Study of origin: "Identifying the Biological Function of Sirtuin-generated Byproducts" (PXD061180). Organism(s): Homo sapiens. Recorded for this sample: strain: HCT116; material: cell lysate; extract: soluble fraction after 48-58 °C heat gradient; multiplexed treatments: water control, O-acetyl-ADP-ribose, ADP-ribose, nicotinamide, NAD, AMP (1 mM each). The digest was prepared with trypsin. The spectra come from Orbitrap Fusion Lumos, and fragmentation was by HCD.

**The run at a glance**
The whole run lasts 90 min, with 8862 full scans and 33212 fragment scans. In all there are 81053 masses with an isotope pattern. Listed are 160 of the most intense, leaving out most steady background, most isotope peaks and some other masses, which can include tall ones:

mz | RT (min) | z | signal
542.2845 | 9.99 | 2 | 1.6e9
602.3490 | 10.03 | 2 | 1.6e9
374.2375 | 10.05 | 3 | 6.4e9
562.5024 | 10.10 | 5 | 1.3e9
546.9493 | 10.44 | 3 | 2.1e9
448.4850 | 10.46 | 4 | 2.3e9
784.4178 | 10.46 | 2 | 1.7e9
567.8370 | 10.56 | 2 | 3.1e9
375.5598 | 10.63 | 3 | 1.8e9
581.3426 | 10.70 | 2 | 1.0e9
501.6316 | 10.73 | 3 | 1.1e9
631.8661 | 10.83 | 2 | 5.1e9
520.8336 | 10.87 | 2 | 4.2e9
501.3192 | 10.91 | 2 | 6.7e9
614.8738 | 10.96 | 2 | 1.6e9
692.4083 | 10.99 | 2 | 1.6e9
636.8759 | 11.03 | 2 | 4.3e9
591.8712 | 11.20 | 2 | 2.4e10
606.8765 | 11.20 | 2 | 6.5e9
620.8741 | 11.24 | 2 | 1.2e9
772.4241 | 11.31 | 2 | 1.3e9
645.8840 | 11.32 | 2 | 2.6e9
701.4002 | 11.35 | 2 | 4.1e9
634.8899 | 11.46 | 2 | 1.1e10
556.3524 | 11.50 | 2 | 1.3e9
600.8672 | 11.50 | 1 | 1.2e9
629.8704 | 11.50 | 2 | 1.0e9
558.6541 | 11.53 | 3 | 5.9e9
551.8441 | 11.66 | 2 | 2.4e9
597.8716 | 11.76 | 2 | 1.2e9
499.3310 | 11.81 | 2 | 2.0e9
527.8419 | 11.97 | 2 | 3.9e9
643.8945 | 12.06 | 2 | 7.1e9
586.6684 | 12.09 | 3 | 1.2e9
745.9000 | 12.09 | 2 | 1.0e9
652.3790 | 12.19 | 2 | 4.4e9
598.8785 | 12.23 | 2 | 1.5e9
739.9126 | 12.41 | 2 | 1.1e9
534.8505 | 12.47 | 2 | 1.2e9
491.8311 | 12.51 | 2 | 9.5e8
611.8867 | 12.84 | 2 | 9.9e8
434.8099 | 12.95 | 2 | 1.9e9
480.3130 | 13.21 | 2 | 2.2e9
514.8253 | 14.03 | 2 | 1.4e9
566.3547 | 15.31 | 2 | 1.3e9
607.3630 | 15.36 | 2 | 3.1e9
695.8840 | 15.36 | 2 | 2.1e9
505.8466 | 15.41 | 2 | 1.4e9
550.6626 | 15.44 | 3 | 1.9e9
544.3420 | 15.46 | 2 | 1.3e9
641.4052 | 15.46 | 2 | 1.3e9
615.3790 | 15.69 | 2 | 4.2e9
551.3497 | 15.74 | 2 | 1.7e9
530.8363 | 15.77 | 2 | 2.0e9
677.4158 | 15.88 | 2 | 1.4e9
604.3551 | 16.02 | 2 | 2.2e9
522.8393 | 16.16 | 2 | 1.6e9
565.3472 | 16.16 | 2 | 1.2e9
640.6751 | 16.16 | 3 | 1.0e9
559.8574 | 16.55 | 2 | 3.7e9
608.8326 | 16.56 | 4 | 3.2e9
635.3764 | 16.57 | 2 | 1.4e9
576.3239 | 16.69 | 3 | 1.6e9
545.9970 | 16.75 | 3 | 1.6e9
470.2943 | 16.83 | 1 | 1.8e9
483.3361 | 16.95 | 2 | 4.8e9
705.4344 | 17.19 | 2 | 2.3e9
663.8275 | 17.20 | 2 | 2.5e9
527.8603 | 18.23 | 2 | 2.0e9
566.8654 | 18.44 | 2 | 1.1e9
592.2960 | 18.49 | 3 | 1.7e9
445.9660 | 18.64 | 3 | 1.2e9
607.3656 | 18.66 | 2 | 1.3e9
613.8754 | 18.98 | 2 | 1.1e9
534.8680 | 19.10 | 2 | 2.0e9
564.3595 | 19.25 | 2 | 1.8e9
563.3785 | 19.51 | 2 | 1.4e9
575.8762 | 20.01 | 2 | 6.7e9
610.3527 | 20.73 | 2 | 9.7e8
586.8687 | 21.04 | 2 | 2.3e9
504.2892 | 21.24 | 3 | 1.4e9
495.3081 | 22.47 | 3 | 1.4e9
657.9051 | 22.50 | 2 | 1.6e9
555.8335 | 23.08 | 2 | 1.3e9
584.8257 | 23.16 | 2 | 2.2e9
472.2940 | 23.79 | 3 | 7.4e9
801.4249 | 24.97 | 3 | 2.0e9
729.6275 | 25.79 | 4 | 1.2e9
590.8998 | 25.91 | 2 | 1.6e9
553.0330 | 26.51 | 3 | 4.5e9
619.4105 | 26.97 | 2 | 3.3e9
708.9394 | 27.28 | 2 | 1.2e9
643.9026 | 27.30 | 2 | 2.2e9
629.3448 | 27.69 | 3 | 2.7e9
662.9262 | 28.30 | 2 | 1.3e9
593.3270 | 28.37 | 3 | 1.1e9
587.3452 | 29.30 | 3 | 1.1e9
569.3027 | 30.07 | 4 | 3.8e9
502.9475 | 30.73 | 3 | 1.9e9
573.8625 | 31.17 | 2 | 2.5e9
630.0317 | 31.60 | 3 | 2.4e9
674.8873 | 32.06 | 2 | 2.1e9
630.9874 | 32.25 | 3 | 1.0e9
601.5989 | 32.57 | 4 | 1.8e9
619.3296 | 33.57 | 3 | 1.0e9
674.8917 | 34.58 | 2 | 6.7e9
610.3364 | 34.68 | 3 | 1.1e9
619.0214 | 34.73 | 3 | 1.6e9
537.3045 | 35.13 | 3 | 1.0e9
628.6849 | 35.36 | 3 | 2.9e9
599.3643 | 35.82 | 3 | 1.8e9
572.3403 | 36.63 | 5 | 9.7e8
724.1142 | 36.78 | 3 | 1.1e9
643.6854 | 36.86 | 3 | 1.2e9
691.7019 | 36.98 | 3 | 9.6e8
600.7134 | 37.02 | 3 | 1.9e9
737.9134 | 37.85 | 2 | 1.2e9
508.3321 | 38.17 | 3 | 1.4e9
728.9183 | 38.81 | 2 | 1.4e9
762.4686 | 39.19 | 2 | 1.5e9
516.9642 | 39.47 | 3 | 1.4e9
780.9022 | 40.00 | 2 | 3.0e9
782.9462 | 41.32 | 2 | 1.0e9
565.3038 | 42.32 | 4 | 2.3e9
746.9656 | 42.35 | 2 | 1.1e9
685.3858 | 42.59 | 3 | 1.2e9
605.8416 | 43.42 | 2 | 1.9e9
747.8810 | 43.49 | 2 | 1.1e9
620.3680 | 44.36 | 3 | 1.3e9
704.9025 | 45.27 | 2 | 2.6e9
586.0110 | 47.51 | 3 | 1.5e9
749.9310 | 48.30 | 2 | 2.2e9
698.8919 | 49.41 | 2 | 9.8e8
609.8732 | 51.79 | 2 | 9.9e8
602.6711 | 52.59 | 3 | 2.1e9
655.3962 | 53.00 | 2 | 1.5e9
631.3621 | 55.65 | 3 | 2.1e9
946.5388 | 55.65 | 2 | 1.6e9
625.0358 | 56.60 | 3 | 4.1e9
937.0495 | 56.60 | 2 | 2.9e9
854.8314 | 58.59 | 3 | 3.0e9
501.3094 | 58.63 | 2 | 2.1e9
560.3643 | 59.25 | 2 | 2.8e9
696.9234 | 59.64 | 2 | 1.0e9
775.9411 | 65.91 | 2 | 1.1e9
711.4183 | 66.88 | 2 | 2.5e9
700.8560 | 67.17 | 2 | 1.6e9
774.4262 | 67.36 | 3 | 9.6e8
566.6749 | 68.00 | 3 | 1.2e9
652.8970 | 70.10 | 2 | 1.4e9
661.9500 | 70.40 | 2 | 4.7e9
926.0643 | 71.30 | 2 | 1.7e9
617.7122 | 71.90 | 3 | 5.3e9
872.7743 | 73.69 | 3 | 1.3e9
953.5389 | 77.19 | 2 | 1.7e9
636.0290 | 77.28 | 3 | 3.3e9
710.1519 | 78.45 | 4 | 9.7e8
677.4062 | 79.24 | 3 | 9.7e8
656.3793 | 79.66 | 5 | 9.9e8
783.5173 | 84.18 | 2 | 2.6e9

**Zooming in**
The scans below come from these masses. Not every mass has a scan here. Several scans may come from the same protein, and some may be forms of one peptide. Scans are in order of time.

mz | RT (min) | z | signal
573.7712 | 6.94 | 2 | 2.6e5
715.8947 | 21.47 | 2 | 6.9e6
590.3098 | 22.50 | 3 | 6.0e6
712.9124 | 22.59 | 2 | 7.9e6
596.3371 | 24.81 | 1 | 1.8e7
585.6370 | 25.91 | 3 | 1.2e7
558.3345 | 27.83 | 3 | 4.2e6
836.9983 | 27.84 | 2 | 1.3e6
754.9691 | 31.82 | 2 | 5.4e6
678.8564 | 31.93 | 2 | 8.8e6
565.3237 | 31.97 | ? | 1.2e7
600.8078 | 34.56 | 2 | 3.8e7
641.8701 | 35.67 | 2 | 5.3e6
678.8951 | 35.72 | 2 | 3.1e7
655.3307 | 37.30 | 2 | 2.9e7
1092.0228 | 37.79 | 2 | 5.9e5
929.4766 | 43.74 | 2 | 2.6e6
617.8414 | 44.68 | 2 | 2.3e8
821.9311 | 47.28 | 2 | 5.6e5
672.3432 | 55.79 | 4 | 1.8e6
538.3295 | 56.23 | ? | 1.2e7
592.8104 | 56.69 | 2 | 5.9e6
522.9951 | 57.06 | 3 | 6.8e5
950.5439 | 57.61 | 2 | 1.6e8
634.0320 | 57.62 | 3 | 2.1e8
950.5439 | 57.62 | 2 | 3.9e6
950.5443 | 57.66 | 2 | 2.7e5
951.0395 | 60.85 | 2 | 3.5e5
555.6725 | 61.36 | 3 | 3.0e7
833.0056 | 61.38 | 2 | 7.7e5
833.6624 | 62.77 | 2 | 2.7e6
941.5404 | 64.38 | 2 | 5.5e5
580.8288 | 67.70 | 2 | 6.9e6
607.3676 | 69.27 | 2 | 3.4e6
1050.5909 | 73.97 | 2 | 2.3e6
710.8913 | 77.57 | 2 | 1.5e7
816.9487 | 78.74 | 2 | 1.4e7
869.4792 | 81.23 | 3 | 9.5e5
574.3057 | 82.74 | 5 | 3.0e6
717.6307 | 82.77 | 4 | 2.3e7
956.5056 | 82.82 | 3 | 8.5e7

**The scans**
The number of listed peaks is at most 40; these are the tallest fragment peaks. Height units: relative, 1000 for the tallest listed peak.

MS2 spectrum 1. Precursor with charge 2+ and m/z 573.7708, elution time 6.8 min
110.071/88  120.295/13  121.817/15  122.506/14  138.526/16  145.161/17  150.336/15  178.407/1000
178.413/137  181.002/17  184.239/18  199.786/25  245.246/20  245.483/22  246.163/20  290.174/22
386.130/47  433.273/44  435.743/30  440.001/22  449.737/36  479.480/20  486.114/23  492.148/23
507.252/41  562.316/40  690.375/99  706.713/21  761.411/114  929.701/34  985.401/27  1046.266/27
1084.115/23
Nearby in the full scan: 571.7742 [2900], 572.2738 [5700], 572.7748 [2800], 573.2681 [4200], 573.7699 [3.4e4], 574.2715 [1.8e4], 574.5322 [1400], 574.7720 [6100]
Match: [TMTpro]-QEQAHDD (confidence 0.99)
Protein: Superkiller complex protein 8 (SKIC8, Q9GZS3)
Assignments:
- 761.411: b4
- 690.375: b3
- 110.071: immonium H
- 386.130: y3
- 433.273: b1
- 507.252: b6^2
- 562.316: b2
- 449.737: b5^2

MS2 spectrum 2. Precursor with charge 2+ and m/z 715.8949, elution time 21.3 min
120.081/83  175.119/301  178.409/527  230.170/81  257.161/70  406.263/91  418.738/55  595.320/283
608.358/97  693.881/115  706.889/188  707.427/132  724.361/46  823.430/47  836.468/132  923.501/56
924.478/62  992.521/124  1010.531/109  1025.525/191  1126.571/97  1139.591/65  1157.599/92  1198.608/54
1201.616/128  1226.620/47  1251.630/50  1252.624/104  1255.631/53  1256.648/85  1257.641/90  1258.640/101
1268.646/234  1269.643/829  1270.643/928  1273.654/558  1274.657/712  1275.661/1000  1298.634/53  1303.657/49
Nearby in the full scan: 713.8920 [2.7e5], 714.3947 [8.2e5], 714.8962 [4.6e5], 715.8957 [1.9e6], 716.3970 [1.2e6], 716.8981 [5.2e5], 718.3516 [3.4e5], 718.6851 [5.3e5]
Match: [TMTpro]-TTTVESSFVR (confidence 0.99)
Protein: Smoothelin (SMTN, P53814)
Assignments:
- 175.119: y1
- 595.320: y5
- 1025.525: y9
- 706.889: prec-18^2
- 836.468: b5
- 707.427: b4
- 992.521: b7-18
- 1010.531: b7
- 608.358: b3
- 1157.599: b8
- 406.263: b1
- 120.081: immonium F
- 257.161: y2-17
- 1139.591: b8-18
- 924.478: y8
- 923.501: b6
- 823.430: y7
- 724.361: y6

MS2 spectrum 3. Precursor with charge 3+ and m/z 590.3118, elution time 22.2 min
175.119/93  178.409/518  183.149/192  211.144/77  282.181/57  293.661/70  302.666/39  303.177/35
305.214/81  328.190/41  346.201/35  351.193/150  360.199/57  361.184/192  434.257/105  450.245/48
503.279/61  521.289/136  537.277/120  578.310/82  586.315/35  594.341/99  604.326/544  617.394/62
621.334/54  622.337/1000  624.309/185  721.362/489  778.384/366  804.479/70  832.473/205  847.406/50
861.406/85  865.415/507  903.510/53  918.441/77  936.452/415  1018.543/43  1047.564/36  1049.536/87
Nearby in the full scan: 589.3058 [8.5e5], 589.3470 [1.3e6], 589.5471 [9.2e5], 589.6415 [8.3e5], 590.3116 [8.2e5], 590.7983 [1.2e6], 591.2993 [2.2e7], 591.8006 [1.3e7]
Match: [TMTpro]-ESTPLASGPSSFQR at M+1 (confidence 0.99)
Protein: Smoothelin (SMTN, P53814)
Assignments:
- 622.337: b3
- 604.326: b3-18
- 865.415: y8
- 721.362: y6
- 936.452: y9
- 778.384: y7
- 832.473: b5
- 361.184: y6^2
- 183.149: int PL-28
- 624.309: y5
- 521.289: b2
- 537.277: y4
- 434.257: b1
- 594.341: a3
- 175.119: y1
- 1049.536: y10
- 305.214: intact tag
- 211.144: int PL
- 918.441: y9-18
- 804.479: a5
- 503.279: b2-18
- 282.181: int PLA
- 903.510: b6
- 847.406: y8-18
- 450.245: y3
- 1047.564: b8
- 303.177: y2

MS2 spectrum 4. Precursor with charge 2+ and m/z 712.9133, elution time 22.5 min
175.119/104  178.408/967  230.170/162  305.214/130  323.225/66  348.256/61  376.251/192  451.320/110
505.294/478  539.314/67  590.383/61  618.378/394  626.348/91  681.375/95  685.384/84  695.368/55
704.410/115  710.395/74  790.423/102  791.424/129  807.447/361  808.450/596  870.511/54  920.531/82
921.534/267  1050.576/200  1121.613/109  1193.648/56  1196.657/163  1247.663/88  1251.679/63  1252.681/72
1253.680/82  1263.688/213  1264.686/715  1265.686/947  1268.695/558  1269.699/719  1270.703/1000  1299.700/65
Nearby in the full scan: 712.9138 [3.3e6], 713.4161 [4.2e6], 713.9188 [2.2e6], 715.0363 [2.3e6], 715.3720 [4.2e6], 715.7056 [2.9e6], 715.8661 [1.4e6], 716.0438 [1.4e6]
Match: [TMTpro]-AELPPGPGAVGR (confidence 0.90)
Protein: Translation initiation factor eIF2B subunit delta (EIF2B4, Q9UI10)
Assignments:
- 505.294: b2
- 618.378: b3
- 807.447: y9
- 376.251: b1
- 305.214: intact tag
- 175.119: y1
- 790.423: y9-17
- 920.531: y10
- 710.395: y8
- 348.256: a1
- 590.383: a3

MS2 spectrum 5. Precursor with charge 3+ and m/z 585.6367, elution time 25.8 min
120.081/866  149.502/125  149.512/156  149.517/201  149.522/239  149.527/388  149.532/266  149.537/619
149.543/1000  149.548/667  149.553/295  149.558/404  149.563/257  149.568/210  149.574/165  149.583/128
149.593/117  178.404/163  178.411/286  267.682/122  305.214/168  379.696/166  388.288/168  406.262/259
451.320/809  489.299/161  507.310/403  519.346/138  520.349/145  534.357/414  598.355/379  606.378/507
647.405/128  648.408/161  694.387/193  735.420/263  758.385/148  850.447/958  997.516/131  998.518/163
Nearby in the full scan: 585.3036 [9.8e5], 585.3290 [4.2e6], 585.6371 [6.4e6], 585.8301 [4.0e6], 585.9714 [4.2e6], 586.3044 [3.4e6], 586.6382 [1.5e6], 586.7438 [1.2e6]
Match: [TMTpro]-TTVEDFC[Carbamidomethyl]M[Oxidation]K[TMTpro] (confidence 0.99)
Protein: Developmentally-regulated GTP-binding protein 1 (DRG1, Q9Y295)
Assignments:
- 850.447: b5
- 120.081: immonium F
- 451.320: y1
- 606.378: b3
- 534.357: y2-64
- 507.310: b2
- 598.355: y2
- 735.420: b4
- 406.262: b1
- 694.387: y3-64
- 305.214: intact tag
- 379.696: y3^2
- 998.518: b6 isotope
- 489.299: b2-18
- 758.385: y3
- 997.516: b6

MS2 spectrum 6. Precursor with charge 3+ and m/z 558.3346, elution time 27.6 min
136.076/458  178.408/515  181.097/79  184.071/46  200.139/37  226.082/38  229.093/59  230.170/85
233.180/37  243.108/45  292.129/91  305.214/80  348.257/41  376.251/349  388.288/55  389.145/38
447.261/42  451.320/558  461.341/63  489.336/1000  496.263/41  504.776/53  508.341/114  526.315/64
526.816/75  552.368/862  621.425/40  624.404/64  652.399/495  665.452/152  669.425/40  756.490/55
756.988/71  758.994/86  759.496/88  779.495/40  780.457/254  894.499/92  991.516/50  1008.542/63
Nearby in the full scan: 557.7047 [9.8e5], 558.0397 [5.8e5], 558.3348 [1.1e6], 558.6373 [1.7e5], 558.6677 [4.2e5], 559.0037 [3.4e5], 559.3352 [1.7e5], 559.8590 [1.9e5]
Match: [TMTpro]-AIYQNNLTK[TMTpro] (confidence 0.99)
Protein: Glutathione reductase, mitochondrial (GSR, P00390)
Assignments:
- 489.336: b2
- 552.368: y2
- 451.320: y1
- 652.399: b3
- 136.076: immonium Y
- 376.251: b1
- 780.457: b4
- 665.452: y3
- 894.499: b5
- 292.129: int YQ
- 305.214: intact tag
- 624.404: a3
- 1008.542: b6
- 461.341: a2
- 229.093: int NN
- 991.516: b6-17
- 243.108: int QN
- 348.257: a1
- 779.495: y4

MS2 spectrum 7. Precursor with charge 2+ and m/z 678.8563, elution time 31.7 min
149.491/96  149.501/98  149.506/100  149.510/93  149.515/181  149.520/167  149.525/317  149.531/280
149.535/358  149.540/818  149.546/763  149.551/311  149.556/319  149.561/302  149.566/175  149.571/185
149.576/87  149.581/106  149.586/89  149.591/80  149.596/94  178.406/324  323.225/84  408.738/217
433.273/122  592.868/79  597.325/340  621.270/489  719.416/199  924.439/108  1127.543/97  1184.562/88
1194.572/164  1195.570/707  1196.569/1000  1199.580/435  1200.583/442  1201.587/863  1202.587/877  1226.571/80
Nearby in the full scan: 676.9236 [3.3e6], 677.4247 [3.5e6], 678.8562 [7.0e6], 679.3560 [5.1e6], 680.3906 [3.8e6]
Match: unknown

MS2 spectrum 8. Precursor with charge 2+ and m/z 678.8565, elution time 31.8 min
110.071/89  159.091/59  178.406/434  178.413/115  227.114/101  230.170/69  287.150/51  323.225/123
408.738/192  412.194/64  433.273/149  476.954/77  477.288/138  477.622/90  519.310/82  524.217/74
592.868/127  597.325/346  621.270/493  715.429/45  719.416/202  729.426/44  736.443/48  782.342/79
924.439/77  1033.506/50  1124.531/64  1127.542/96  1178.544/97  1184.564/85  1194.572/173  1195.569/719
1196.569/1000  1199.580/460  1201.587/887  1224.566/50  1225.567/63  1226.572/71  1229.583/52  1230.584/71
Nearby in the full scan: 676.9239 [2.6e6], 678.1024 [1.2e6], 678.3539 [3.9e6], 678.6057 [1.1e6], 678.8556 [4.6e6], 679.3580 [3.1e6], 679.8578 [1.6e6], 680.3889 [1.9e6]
Match: [TMTpro]-QFRPPMGGY (confidence 0.40)
Protein: ADP-sugar pyrophosphatase (NUDT5, Q9UKK9), if the peptide is right
Assignments:
- 621.270: y6
- 719.416: b3-17
- 408.738: b4-17^2
- 433.273: b1
- 924.439: y8
- 524.217: y5
- 736.443: b3

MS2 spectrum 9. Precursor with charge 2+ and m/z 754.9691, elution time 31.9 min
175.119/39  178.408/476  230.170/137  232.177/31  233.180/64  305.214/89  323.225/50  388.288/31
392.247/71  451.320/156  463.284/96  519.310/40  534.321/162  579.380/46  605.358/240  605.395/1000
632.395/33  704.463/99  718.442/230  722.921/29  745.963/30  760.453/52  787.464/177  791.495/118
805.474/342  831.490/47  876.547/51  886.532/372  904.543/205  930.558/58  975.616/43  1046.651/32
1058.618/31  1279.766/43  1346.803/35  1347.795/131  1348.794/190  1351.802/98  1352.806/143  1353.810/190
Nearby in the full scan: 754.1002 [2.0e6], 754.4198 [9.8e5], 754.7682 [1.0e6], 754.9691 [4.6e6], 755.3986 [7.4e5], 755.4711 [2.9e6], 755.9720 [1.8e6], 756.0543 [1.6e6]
Match: [TMTpro]-SAAALSVPGK[TMTpro] (confidence 0.99)
Protein: HEAT repeat-containing protein 6 (HEATR6, Q6AI08)
Assignments:
- 605.395: y3
- 886.532: b7-18
- 805.474: b6
- 605.358: b4
- 718.442: b5
- 904.543: b7
- 787.464: b6-18
- 534.321: b3
- 451.320: y1
- 791.495: y5
- 704.463: y4
- 463.284: b2
- 305.214: intact tag
- 392.247: b1
- 876.547: a7
- 975.616: y7
- 1046.651: y8
- 1058.618: b9
- 745.963: prec-18^2

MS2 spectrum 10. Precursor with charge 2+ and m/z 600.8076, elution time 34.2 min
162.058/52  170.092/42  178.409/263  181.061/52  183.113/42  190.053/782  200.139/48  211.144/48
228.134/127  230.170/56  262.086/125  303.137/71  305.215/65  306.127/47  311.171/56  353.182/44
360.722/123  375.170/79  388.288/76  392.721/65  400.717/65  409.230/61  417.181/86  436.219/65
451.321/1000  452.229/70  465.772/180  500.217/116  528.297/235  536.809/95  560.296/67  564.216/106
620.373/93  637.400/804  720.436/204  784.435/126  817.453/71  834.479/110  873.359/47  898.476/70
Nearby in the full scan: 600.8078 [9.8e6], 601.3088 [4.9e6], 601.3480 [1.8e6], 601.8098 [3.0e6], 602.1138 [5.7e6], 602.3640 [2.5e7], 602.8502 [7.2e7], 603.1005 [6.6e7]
Match: [Acetyl]-M[Oxidation]VGAM[Oxidation]WK[TMTpro] (confidence 0.98)
Protein: Probable serine carboxypeptidase CPVL (CPVL, Q9H3G5)
Assignments:
- 451.321: y1
- 637.400: y2
- 190.053: b1
- 720.436: y3-64
- 228.134: int VGA
- 784.435: y3
- 500.217: b5-64
- 564.216: b5
- 620.373: y2-17
- 417.181: b4
- 375.170: int VGAM[Oxidation]
- 305.215: intact tag
- 162.058: a1
- 353.182: b4-64

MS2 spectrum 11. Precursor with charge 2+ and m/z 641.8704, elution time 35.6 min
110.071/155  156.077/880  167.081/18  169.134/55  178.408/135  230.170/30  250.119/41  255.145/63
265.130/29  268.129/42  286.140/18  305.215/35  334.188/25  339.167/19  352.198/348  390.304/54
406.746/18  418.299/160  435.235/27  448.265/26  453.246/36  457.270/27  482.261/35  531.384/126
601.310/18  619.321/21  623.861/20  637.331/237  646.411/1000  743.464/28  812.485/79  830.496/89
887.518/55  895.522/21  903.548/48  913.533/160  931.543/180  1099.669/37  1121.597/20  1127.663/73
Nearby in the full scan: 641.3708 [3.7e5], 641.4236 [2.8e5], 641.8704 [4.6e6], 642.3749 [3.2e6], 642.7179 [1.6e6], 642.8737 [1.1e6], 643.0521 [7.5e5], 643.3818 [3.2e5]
Match: [TMTpro]-LLDPSTPVH (confidence 0.99)
Protein: DDB1- and CUL4-associated factor 16 (DCAF16, Q9NXF7)
Assignments:
- 646.411: b3
- 156.077: y1
- 352.198: y3
- 637.331: y6
- 931.543: b6
- 418.299: b1
- 913.533: b6-18
- 110.071: immonium H
- 531.384: b2
- 830.496: b5
- 812.485: b5-18
- 1127.663: b8
- 255.145: y2
- 390.304: a1
- 903.548: a6
- 268.129: int PST-18
- 1099.669: a8
- 453.246: y4
- 482.261: int PSTPV
- 305.215: intact tag
- 743.464: b4
- 435.235: y4-18
- 334.188: y3-18
- 619.321: y6-18
- 286.140: int PST

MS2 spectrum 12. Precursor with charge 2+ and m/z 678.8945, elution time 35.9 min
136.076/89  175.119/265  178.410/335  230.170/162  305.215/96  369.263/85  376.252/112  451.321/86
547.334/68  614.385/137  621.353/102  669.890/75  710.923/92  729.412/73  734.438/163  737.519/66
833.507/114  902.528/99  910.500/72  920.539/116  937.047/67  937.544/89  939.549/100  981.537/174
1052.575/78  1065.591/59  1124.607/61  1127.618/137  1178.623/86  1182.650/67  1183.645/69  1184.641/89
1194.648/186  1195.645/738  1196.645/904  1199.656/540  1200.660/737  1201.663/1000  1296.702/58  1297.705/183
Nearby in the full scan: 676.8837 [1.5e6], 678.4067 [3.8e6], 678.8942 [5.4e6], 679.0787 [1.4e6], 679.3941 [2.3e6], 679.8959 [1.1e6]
Match: [TMTpro]-AASSLVSYVR (confidence 0.99)
Protein: Protein FAM234B (FAM234B, A2RU67)
Assignments:
- 175.119: y1
- 981.537: y9
- 734.438: b5
- 920.539: b7
- 833.507: b6
- 376.252: b1
- 621.353: b4
- 902.528: b7-18
- 305.215: intact tag
- 136.076: immonium Y
- 669.890: prec-18^2
- 910.500: y8
- 1065.591: b8-18

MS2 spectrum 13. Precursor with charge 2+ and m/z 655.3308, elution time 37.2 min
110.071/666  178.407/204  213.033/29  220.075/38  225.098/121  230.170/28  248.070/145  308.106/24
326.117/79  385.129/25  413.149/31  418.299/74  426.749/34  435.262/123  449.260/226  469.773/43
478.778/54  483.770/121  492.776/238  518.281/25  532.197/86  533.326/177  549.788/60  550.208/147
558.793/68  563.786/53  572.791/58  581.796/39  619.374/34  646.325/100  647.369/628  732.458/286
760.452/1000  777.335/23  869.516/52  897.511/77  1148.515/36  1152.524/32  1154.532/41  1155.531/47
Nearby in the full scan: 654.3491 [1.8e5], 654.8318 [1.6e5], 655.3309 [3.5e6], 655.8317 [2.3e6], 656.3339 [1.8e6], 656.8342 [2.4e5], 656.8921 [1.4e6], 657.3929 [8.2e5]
Match: [TMTpro]-LDNLHSC[Carbamidomethyl]F (confidence 0.99)
Protein: Aspartyl aminopeptidase (DNPEP, Q9ULA0)
Assignments:
- 760.452: b4
- 110.071: immonium H
- 647.369: b3
- 732.458: a4
- 492.776: b6^2
- 449.260: b5^2
- 533.326: b2
- 550.208: y4
- 248.070: int SC[Carbamidomethyl]
- 225.098: int HS
- 483.770: b6-18^2
- 646.325: prec-18^2
- 532.197: y4-18
- 326.117: y2
- 897.511: b5
- 418.299: b1
- 572.791: b7^2
- 563.786: b7-18^2
- 869.516: a5
- 220.075: int SC[Carbamidomethyl]-28
- 619.374: a3
- 413.149: y3
- 385.129: int HSC[Carbamidomethyl]
- 308.106: y2-18
- 777.335: y6

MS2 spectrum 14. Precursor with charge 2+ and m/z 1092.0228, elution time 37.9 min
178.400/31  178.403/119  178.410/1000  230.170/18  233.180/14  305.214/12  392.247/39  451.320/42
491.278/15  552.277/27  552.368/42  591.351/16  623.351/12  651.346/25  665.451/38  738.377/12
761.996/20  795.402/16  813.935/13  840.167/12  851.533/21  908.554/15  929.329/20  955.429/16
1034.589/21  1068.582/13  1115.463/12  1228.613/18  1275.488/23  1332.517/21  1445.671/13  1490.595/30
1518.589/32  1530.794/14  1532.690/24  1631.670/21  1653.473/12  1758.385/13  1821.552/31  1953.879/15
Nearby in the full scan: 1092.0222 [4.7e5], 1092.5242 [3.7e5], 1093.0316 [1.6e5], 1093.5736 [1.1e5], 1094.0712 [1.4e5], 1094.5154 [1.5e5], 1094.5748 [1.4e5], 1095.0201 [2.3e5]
Match: [TMTpro]-SC[Carbamidomethyl]VSGC[Carbamidomethyl]C[Carbamidomethyl]C[Carbamidomethyl]GWLTK[TMTpro] (confidence 0.99)
Protein: DDB1- and CUL4-associated factor 16 (DCAF16, Q9NXF7)
Assignments:
- 552.368: y2
- 451.320: y1
- 392.247: b1
- 665.451: y3
- 1518.589: b10
- 1490.595: a10
- 552.277: b2
- 651.346: b3
- 1532.690: y10
- 1275.488: b8
- 1631.670: b11
- 851.533: y4
- 1332.517: b9
- 1228.613: y7
- 955.429: b6
- 795.402: b5
- 908.554: y5
- 1068.582: y6
- 1445.671: y9
- 623.351: a3
- 305.214: intact tag
- 738.377: b4
- 1115.463: b7

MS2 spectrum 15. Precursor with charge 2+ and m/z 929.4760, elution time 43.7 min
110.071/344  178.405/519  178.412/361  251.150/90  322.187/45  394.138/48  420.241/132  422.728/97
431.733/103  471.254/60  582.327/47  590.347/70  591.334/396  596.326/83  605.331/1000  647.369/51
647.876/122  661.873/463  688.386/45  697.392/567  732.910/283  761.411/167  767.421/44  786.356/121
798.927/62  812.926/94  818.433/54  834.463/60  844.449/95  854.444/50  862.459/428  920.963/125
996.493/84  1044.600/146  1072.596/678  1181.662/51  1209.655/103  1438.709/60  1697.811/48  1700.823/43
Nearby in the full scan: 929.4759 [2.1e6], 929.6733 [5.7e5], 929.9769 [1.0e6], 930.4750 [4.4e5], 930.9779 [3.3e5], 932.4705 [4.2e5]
Match: [TMTpro]-DGLGNTPLHLAAC[Carbamidomethyl]TN (confidence 0.99)
Protein: Ankyrin repeat domain-containing protein 54 (ANKRD54, Q6NXT1)
Assignments:
- 605.331: b9^2
- 1072.596: b8
- 697.392: b11^2
- 661.873: b10^2
- 862.459: b6
- 110.071: immonium H
- 732.910: b12^2
- 761.411: b5
- 1044.600: a8
- 420.241: b1
- 920.963: prec-17^2
- 786.356: y7
- 1209.655: b9
- 844.449: b6-18
- 812.926: b13^2
- 251.150: int LH
- 996.493: y9
- 596.326: b9-18^2
- 590.347: b3
- 834.463: a6
- 1438.709: y14
- 647.369: b4
- 1181.662: a9
- 854.444: b14-18^2
- 394.138: y3
- 688.386: b11-18^2
- 322.187: int HLA

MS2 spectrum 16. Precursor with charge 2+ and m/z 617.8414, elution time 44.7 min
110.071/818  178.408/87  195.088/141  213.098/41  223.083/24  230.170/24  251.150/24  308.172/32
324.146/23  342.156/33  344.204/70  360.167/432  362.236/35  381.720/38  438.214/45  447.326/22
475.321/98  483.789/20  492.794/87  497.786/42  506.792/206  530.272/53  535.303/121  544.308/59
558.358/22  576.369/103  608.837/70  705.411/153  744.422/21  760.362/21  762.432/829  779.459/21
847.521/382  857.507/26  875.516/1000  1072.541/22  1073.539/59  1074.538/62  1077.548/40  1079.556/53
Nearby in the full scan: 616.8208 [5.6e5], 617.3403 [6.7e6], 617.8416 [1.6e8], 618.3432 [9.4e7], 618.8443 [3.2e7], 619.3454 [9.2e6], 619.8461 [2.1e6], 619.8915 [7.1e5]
Match: [TMTpro]-GLTEGLHGF (confidence 0.99)
Protein: Superoxide dismutase [Cu-Zn] (SOD1, P00441)
Assignments:
- 875.516: b6
- 762.432: b5
- 110.071: immonium H
- 360.167: y3
- 847.521: a6
- 506.792: b7^2
- 705.411: b4
- 195.088: int HG
- 535.303: b8^2
- 576.369: b3
- 475.321: b2
- 608.837: prec-18^2
- 530.272: y5
- 497.786: b7-18^2
- 362.236: b1
- 342.156: y3-18
- 308.172: int GLH
- 857.507: b6-18
- 251.150: int LH
- 447.326: a2
- 558.358: b3-18
- 744.422: b5-18
- 760.362: y7

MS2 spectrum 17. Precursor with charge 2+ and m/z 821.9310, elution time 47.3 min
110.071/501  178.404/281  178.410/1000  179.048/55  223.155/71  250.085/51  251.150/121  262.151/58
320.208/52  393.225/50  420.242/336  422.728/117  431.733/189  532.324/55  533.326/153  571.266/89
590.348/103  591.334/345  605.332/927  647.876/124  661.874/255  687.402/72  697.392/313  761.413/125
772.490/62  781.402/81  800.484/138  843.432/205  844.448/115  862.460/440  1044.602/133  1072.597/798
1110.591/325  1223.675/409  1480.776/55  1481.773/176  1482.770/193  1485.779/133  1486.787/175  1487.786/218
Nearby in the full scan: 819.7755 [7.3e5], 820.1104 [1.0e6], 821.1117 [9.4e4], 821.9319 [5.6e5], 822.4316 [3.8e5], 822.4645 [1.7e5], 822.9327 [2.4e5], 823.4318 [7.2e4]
Against scan 15, the neutral mass is about 215.09 Da lighter. The peaks in common include scan 15's b1, b3, b5, b6, b8, b9^2, b10^2 and b11^2. Shifted by that mass: that scan's y3 to 179.048 (y1 here), y7 to 571.266 (y5 here), y9 to 781.402 (y7 here).
Match: [TMTpro]-DGLGNTPLHLAAC[Carbamidomethyl] (confidence 0.98)
Protein: Ankyrin repeat domain-containing protein 54 (ANKRD54, Q6NXT1)
Assignments:
- 605.332: b9^2
- 1072.597: b8
- 110.071: immonium H
- 862.460: b6
- 420.242: b1
- 697.392: b11^2
- 661.874: b10^2
- 1044.602: a8
- 761.413: b5
- 251.150: int LH
- 844.448: b6-18
- 590.348: b3
- 571.266: y5
- 781.402: y7
- 223.155: int LH-28
- 179.048: y1
- 532.324: int PLHLA
- 250.085: y2
- 393.225: int HLAA

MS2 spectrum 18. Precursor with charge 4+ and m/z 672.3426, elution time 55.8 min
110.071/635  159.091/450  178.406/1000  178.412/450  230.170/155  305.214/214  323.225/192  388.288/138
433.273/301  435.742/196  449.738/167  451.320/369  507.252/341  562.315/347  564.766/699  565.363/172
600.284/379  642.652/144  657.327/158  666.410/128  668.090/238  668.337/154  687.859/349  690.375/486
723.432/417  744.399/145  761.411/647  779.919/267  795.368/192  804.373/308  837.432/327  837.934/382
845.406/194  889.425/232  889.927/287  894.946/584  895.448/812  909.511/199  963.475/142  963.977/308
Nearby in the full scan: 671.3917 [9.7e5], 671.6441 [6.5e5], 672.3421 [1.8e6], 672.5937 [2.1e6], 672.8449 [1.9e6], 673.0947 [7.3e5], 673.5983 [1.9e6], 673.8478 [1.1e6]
Match: unassigned

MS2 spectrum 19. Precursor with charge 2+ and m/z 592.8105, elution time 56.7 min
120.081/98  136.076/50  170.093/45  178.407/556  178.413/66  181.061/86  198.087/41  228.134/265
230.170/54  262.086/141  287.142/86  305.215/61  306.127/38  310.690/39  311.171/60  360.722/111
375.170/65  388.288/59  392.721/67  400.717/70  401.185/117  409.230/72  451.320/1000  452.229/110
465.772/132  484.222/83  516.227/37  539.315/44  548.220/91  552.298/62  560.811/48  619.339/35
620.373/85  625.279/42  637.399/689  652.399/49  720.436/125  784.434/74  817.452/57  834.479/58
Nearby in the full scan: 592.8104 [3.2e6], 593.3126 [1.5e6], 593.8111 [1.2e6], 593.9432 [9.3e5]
Against scan 10, this peptide measures about 15.99 Da lighter. Shared peaks include that scan's y1, y2 and y3. Shifted by that mass: scan 10's b4 to 401.185, b5 to 548.220.
Match: [Acetyl]-MVGAM[Oxidation]WK[TMTpro] (confidence 0.95)
Protein: Probable serine carboxypeptidase CPVL (CPVL, Q9H3G5)
Assignments:
- 451.320: y1
- 637.399: y2
- 228.134: int VGA
- 720.436: y3-64
- 401.185: b4
- 548.220: b5
- 620.373: y2-17
- 484.222: b5-64
- 784.434: y3
- 375.170: int VGAM[Oxidation]
- 305.215: intact tag
- 560.811: prec-64^2

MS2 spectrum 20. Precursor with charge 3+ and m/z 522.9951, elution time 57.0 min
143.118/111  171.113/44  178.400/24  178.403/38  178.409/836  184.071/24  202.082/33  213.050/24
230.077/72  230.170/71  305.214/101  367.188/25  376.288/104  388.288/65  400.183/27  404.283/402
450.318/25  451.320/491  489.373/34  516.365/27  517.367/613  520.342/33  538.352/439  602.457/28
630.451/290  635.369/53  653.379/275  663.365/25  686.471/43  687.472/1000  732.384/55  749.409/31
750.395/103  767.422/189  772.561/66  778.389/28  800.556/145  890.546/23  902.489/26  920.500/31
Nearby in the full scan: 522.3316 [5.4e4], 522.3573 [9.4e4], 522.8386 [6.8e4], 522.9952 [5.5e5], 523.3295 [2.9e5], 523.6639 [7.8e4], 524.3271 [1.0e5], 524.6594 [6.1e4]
Match: [TMTpro]-VLLGLNDSK[TMTpro] (confidence 0.99)
Protein: HEAT repeat-containing protein 6 (HEATR6, Q6AI08)
Assignments:
- 687.472: b4
- 517.367: b2
- 451.320: y1
- 538.352: y2
- 404.283: b1
- 630.451: b3
- 653.379: y3
- 767.422: y4
- 800.556: b5
- 143.118: int LG-28
- 376.288: a1
- 750.395: y4-17
- 305.214: intact tag
- 230.077: int ND
- 772.561: a5
- 635.369: y3-18
- 171.113: int LG
- 489.373: a2
- 520.342: y2-18
- 202.082: int ND-28
- 749.409: y4-18
- 920.500: y6-17
- 602.457: a3
- 400.183: int GLND

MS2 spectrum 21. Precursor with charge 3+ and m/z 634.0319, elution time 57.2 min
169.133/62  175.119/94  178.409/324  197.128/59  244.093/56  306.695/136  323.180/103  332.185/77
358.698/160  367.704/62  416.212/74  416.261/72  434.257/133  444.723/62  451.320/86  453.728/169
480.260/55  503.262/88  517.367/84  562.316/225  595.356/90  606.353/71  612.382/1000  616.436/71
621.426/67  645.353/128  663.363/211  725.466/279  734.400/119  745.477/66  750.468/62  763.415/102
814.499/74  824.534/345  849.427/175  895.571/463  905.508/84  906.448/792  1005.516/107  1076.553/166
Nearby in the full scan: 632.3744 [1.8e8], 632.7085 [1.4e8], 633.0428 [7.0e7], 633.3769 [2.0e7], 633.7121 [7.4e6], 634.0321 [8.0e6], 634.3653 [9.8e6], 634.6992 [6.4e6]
Match: [TMTpro]-EQTADGVAVIPVLQR (confidence 0.99)
Protein: ADP-sugar pyrophosphatase (NUDT5, Q9UKK9)
Assignments:
- 612.382: y5
- 906.448: b6
- 895.571: y8
- 824.534: y7
- 725.466: y6
- 562.316: b2
- 663.363: b3
- 849.427: b5
- 1076.553: b8
- 306.695: y5^2
- 434.257: b1
- 645.353: b3-18
- 734.400: b4
- 1005.516: b7
- 175.119: y1
- 595.356: y5-17
- 416.261: y3
- 169.133: int PV-28
- 197.128: int PV
- 244.093: int ADG

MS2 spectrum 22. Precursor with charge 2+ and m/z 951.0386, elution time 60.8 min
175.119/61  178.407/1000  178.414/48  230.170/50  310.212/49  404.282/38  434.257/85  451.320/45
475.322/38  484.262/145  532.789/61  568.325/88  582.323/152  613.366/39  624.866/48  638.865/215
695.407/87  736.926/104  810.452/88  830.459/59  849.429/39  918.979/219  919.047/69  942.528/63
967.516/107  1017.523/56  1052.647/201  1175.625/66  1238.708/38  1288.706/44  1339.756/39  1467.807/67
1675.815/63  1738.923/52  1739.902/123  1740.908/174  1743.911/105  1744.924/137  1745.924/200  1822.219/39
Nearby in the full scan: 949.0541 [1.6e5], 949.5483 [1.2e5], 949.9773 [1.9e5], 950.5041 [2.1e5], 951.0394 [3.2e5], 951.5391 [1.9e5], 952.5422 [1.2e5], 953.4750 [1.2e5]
Relative to scan 21, the neutral mass is about 0.99 Da heavier. Shared peaks include scan 21's b1, b5 and y1. Shifted by that mass: scan 21's y5 to 613.366.
Match: [TMTpro]-EQTADGVAVIPVLQ[Deamidated]R (confidence 0.95)
Protein: ADP-sugar pyrophosphatase (NUDT5, Q9UKK9)
Assignments:
- 1052.647: y10
- 434.257: b1
- 1467.807: y14
- 1175.625: b9
- 942.528: prec-17^2
- 175.119: y1
- 1288.706: b10
- 1339.756: y13
- 849.429: b5
- 613.366: y5
- 1238.708: y12

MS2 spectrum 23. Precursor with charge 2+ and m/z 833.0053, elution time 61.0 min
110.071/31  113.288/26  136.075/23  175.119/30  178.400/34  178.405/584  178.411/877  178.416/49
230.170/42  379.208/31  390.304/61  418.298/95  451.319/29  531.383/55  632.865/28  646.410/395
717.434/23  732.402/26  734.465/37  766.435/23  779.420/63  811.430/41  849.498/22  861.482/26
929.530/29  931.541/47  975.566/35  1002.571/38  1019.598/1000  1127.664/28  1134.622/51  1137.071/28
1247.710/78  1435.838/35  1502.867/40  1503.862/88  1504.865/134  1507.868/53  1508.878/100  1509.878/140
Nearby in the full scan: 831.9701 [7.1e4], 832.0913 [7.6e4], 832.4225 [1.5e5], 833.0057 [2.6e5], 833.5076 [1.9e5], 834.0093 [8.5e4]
Relative to scan 11, this peptide measures about 382.27 Da heavier. The peaks in common include that scan's b1, b2, b3, b6 and b8. Moved by the same mass: that scan's y3 to 734.465 (y6 here), y6 to 1019.598 (y9 here).
Match: [TMTpro]-LLDPSTPVHILR (confidence 0.99)
Protein: DDB1- and CUL4-associated factor 16 (DCAF16, Q9NXF7)
Assignments:
- 1019.598: y9
- 646.410: b3
- 418.298: b1
- 1247.710: y11
- 390.304: a1
- 531.383: b2
- 1134.622: y10
- 931.541: b6
- 1002.571: y9-17
- 734.465: y6
- 110.071: immonium H
- 175.119: y1
- 1127.664: b8
- 632.865: b9^2
- 717.434: y6-17

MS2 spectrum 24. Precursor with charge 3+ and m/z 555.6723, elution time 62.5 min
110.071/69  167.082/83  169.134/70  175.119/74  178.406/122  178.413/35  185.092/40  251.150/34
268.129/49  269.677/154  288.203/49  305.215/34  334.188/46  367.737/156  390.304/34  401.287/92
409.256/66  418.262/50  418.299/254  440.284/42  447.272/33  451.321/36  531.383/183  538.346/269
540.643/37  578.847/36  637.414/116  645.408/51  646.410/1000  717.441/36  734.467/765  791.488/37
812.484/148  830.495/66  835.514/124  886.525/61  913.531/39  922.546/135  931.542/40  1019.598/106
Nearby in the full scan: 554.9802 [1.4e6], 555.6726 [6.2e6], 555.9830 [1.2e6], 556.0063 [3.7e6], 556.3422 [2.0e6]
The same neutral mass as scan 23, at another charge, but 2 min later. Recurring here: that scan's b1, b2, b3, b6, y1, y6 and y9.
Match: [TMTpro]-LLDPSTPVHILR (confidence 0.99)
Protein: DDB1- and CUL4-associated factor 16 (DCAF16, Q9NXF7)
Assignments:
- 646.410: b3
- 734.467: y6
- 538.346: y4
- 418.299: b1
- 531.383: b2
- 367.737: y6^2
- 269.677: y4^2
- 812.484: b5-18
- 922.546: y8
- 835.514: y7
- 637.414: y5
- 1019.598: y9
- 401.287: y3
- 167.082: int PS-18
- 175.119: y1
- 110.071: immonium H
- 830.495: b5
- 409.256: y7-18^2
- 418.262: y7^2
- 288.203: y2
- 334.188: int PVH
- 185.092: int PS
- 931.542: b6
- 913.531: b6-18
- 717.441: y6-17
- 305.215: intact tag
- 390.304: a1
- 251.150: int HI
- 447.272: int PVHI

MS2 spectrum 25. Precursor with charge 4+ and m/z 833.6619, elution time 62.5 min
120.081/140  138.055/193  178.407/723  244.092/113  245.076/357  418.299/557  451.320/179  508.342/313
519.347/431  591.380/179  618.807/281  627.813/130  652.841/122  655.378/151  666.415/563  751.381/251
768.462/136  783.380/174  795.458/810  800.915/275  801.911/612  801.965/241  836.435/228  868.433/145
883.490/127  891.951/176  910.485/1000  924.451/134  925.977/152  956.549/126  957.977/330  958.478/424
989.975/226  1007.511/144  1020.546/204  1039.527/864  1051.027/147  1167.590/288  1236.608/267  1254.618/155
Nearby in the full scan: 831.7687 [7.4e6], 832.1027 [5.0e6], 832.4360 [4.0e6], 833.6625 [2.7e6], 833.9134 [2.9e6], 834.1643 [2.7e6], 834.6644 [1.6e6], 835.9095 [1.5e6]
Match: unknown

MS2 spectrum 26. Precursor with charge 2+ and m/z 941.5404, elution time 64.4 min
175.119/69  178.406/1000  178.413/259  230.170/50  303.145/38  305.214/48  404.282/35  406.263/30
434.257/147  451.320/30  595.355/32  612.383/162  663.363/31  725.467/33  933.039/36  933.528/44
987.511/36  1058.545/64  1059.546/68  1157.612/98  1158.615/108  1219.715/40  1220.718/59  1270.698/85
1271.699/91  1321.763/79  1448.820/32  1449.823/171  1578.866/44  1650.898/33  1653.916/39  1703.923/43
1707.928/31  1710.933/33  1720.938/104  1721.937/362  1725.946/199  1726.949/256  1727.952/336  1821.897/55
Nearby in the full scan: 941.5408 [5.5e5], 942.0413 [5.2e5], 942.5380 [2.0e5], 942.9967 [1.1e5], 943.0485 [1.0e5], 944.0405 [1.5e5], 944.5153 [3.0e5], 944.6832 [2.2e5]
Against scan 21, the neutral mass is about 18.01 Da lighter. Recurring here: scan 21's b1, b3, y1, y5 and y6. Shifted by that mass: that scan's b7 to 987.511, b8 to 1058.545.
Match: [TMTpro]-EQTAD[Dehydrated]GVAVIPVLQR (confidence 0.85)
Protein: ADP-sugar pyrophosphatase (NUDT5, Q9UKK9)
Assignments:
- 612.383: y5
- 434.257: b1
- 1158.615: b9 isotope
- 1157.612: b9
- 1271.699: b10 isotope
- 1270.698: b10
- 175.119: y1
- 1059.546: b8 isotope
- 1058.545: b8
- 1220.718: y12 isotope
- 305.214: intact tag
- 1219.715: y12
- 987.511: b7
- 725.467: y6
- 1448.820: y14
- 595.355: y5-17
- 663.363: b3
- 406.263: a1

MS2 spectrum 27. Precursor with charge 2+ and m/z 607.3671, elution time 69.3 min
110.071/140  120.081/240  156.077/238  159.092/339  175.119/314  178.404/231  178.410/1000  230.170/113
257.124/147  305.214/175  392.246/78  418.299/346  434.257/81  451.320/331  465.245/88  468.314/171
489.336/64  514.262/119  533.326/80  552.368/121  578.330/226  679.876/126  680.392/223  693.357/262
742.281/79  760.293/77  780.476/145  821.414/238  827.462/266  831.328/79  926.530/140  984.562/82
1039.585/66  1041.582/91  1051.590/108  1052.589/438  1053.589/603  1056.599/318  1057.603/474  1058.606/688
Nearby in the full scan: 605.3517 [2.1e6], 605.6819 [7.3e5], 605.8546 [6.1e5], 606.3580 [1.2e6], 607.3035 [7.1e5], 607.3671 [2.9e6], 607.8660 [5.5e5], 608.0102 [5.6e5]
Match: [TMTpro]-EVFFVIR (confidence 0.98)
Protein: Histone acetyltransferase p300 (EP300, Q09472)
Assignments:
- 175.119: y1
- 827.462: b4
- 120.081: immonium F
- 680.392: b3
- 305.214: intact tag
- 780.476: y6
- 926.530: b5
- 434.257: b1
- 533.326: b2

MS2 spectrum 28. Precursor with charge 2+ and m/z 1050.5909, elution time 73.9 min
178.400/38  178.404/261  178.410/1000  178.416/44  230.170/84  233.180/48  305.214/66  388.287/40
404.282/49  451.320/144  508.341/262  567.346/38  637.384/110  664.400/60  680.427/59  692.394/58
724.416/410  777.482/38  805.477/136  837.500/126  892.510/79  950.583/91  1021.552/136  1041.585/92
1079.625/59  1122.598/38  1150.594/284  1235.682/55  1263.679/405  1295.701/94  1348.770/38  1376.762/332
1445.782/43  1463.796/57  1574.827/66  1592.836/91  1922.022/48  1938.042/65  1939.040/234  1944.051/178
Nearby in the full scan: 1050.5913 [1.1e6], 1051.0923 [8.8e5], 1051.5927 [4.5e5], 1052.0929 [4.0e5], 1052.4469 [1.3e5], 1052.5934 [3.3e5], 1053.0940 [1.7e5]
Match: [TMTpro]-Q[Ammonia-loss]YIISEELISEGK[TMTpro] (confidence 0.70)
Protein: ADP-sugar pyrophosphatase (NUDT5, Q9UKK9), if the peptide is right
Assignments:
- 724.416: y4
- 1263.679: b8
- 1376.762: b9
- 1150.594: b7
- 508.341: y2
- 451.320: y1
- 1021.552: b6
- 805.477: b4
- 837.500: y5
- 637.384: y3
- 1295.701: y9
- 1041.585: prec-18^2
- 950.583: y6
- 1592.836: b11
- 892.510: b5
- 1574.827: b11-18
- 305.214: intact tag
- 664.400: a3
- 1079.625: y7
- 692.394: b3
- 1463.796: b10
- 1235.682: a8
- 1445.782: b10-18
- 1122.598: a7
- 1348.770: a9
- 777.482: a4

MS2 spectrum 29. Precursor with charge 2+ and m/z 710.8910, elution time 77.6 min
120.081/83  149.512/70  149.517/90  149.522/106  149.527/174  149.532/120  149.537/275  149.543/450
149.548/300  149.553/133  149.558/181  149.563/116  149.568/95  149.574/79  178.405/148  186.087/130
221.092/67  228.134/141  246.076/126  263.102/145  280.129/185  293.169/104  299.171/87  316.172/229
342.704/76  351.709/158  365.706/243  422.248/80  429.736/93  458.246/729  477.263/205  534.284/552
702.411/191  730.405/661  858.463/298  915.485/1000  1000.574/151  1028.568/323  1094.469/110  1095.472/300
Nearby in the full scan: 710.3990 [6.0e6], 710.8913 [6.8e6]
Match: [TMTpro]-GDGPVQGIINF (confidence 0.99)
Protein: Superoxide dismutase [Cu-Zn] (SOD1, P00441)
Assignments:
- 915.485: b7
- 730.405: b5
- 534.284: b3
- 1028.568: b8
- 858.463: b6
- 477.263: b2
- 702.411: a5
- 280.129: y2
- 1000.574: a8
- 263.102: y2-17
- 299.171: int QGI
- 120.081: immonium F

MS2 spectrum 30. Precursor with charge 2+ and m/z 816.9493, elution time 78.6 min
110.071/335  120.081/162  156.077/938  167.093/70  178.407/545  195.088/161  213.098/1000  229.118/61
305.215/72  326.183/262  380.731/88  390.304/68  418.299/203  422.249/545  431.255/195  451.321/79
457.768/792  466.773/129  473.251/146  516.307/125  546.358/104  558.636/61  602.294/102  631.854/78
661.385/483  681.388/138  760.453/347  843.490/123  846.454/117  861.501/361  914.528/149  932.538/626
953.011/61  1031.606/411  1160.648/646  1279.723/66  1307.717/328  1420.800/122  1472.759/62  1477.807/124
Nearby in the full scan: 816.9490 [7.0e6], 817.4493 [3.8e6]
Match: [TMTpro]-LGADVTAVEFLGH (confidence 0.99)
Protein: Dihydrolipoyl dehydrogenase, mitochondrial (DLD, P09622)
Assignments:
- 213.098: y2
- 156.077: y1
- 1160.648: b9
- 932.538: b7
- 661.385: b4
- 1031.606: b8
- 861.501: b6
- 760.453: b5
- 110.071: immonium H
- 1307.717: b10
- 326.183: y3
- 418.299: b1
- 120.081: immonium F
- 195.088: y2-18
- 914.528: b7-18
- 473.251: y4
- 843.490: b6-18
- 1420.800: b11
- 546.358: b3
- 602.294: y5
- 305.215: intact tag
- 390.304: a1
- 1279.723: a10
- 229.118: int VE

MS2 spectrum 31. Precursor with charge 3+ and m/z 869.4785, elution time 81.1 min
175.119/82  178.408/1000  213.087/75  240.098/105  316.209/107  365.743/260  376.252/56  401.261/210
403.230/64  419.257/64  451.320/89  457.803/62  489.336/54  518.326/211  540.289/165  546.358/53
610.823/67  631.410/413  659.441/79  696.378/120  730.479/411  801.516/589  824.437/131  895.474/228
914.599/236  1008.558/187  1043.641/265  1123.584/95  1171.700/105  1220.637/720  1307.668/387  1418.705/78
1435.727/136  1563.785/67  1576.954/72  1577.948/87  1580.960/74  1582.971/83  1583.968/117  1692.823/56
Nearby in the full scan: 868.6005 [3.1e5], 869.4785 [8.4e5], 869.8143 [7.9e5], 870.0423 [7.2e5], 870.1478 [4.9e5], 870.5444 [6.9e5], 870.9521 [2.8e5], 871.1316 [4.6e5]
Match: [TMTpro]-NVLVALEQQSPDIAQGVHLDR (confidence 0.99)
Protein: S-adenosylmethionine synthase isoform type-2 (MAT2A, P31153)
Assignments:
- 1220.637: y11
- 801.516: b5
- 631.410: b3
- 730.479: b4
- 1307.668: y12
- 1043.641: b7
- 914.599: b6
- 895.474: y8
- 518.326: b2
- 1008.558: y9
- 540.289: y4
- 1435.727: y13
- 824.437: y7
- 696.378: y6
- 1171.700: b8
- 1123.584: y10
- 175.119: y1
- 1418.705: y13-17
- 213.087: int PD
- 610.823: y11^2
- 1563.785: y14
- 419.257: b1
- 403.230: y3
- 1692.823: y15

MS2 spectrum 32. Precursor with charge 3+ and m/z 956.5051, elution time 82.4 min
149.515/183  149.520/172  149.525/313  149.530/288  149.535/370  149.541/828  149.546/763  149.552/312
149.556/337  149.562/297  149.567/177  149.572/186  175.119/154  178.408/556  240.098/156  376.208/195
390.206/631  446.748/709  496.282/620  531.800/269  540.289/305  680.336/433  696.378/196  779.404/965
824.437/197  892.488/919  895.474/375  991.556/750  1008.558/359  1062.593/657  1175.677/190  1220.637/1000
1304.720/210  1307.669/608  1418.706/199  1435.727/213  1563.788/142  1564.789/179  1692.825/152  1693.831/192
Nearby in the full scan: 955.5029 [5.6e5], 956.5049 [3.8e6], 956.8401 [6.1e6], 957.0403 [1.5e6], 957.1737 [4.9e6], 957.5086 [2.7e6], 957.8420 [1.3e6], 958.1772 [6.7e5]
Relative to scan 31, this peptide measures about 261.08 Da heavier. Shared peaks include scan 31's y7, y8, y9, y11, y12, y13, y14 and y15. Moved by the same mass: that scan's b1 to 680.336 (b3 here), b2 to 779.404 (b4 here), b3 to 892.488 (b5 here), b4 to 991.556 (b6 here), b5 to 1062.593 (b7 here).
Match: [TMTpro]-TC[Carbamidomethyl]NVLVALEQQSPDIAQGVHLDR (confidence 0.99)
Protein: S-adenosylmethionine synthase isoform type-2 (MAT2A, P31153)
Assignments:
- 1220.637: y11
- 779.404: b4
- 892.488: b5
- 991.556: b6
- 1062.593: b7
- 1307.669: y12
- 680.336: b3
- 895.474: y8
- 1008.558: y9
- 540.289: y4
- 1435.727: y13
- 1304.720: b9
- 1418.706: y13-17
- 824.437: y7
- 696.378: y6
- 1693.831: y15 isotope
- 1175.677: b8
- 1564.789: y14 isotope
- 175.119: y1
- 1692.825: y15
- 1563.788: y14

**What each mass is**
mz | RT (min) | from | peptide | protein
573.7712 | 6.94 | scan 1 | [TMTpro]-QEQAHDD | SKIC8
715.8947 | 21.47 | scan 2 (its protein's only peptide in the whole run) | [TMTpro]-TTTVESSFVR | SMTN (rests on one peptide)
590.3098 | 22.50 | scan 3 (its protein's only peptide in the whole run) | [TMTpro]-ESTPLASGPSSFQR at M+1 | SMTN (rests on one peptide)
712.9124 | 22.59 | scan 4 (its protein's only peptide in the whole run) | [TMTpro]-AELPPGPGAVGR | EIF2B4 (rests on one peptide)
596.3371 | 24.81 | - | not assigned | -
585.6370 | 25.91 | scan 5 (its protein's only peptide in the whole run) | [TMTpro]-TTVEDFC[Carbamidomethyl]M[Oxidation]K[TMTpro] | DRG1 (rests on one peptide)
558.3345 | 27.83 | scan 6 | [TMTpro]-AIYQNNLTK[TMTpro] | GSR
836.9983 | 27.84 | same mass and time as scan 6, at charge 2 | [TMTpro]-AIYQNNLTK[TMTpro] | GSR
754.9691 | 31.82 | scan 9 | [TMTpro]-SAAALSVPGK[TMTpro] | HEATR6
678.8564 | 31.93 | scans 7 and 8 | [TMTpro]-QFRPPMGGY (only a guess) | NUDT5, if the peptide is right
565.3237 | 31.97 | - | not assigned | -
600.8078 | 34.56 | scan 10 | [Acetyl]-M[Oxidation]VGAM[Oxidation]WK[TMTpro] | CPVL
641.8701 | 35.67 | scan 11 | [TMTpro]-LLDPSTPVH | DCAF16
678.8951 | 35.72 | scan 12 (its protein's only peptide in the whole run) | [TMTpro]-AASSLVSYVR | FAM234B (rests on one peptide)
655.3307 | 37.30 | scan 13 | [TMTpro]-LDNLHSC[Carbamidomethyl]F | DNPEP
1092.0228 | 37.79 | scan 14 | [TMTpro]-SC[Carbamidomethyl]VSGC[Carbamidomethyl]C[Carbamidomethyl]C[Carbamidomethyl]GWLTK[TMTpro] | DCAF16
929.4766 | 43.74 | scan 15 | [TMTpro]-DGLGNTPLHLAAC[Carbamidomethyl]TN | ANKRD54
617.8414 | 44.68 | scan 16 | [TMTpro]-GLTEGLHGF | SOD1
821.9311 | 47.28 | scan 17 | [TMTpro]-DGLGNTPLHLAAC[Carbamidomethyl] | ANKRD54
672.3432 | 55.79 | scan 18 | not assigned | -
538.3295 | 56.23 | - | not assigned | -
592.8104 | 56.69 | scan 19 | [Acetyl]-MVGAM[Oxidation]WK[TMTpro] | CPVL
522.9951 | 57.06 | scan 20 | [TMTpro]-VLLGLNDSK[TMTpro] | HEATR6
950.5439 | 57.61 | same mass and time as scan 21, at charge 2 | [TMTpro]-EQTADGVAVIPVLQR | NUDT5
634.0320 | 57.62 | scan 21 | [TMTpro]-EQTADGVAVIPVLQR | NUDT5
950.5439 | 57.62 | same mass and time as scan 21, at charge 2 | [TMTpro]-EQTADGVAVIPVLQR | NUDT5
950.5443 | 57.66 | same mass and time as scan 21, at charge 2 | [TMTpro]-EQTADGVAVIPVLQR | NUDT5
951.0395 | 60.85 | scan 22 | [TMTpro]-EQTADGVAVIPVLQ[Deamidated]R | NUDT5
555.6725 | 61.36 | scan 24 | [TMTpro]-LLDPSTPVHILR | DCAF16
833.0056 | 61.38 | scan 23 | [TMTpro]-LLDPSTPVHILR | DCAF16
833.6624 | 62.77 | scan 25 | not assigned | -
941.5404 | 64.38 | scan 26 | [TMTpro]-EQTAD[Dehydrated]GVAVIPVLQR | NUDT5
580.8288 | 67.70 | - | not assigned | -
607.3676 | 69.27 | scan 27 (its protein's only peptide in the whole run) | [TMTpro]-EVFFVIR | EP300 (rests on one peptide)
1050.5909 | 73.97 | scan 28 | [TMTpro]-Q[Ammonia-loss]YIISEELISEGK[TMTpro] (uncertain) | NUDT5, if the peptide is right
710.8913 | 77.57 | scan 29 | [TMTpro]-GDGPVQGIINF | SOD1
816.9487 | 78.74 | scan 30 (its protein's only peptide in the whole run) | [TMTpro]-LGADVTAVEFLGH | DLD (rests on one peptide)
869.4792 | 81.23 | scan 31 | [TMTpro]-NVLVALEQQSPDIAQGVHLDR | MAT2A
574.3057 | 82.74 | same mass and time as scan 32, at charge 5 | [TMTpro]-TC[Carbamidomethyl]NVLVALEQQSPDIAQGVHLDR | MAT2A
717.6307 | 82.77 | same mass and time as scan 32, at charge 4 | [TMTpro]-TC[Carbamidomethyl]NVLVALEQQSPDIAQGVHLDR | MAT2A
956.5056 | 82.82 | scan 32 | [TMTpro]-TC[Carbamidomethyl]NVLVALEQQSPDIAQGVHLDR | MAT2A

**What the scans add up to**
- Scans 2 and 3: 2 peptides of Smoothelin (SMTN, P53814). These scans cover residues 313-326 and 684-693 of its 917 residues.
- Scans 9 and 20: 2 peptides of HEAT repeat-containing protein 6 (HEATR6, Q6AI08). These scans cover residues 818-826 and 1020-1029 of its 1181 residues.
- Scans 11, 14, 23 and 24: 3 peptides of DDB1- and CUL4-associated factor 16 (DCAF16, Q9NXF7). These scans cover residues 80-91 and 172-184 of its 216 residues.
- Scans 15 and 17: 2 peptides of Ankyrin repeat domain-containing protein 54 (ANKRD54, Q6NXT1). These scans cover residues 173-187 of its 300 residues.
- Scans 16 and 29: 2 peptides of Superoxide dismutase [Cu-Zn] (SOD1, P00441). These scans cover residues 11-21 and 38-46 of its 154 residues.
- Scans 31 and 32: 2 peptides of S-adenosylmethionine synthase isoform type-2 (MAT2A, P31153). These scans cover residues 103-125 of its 395 residues.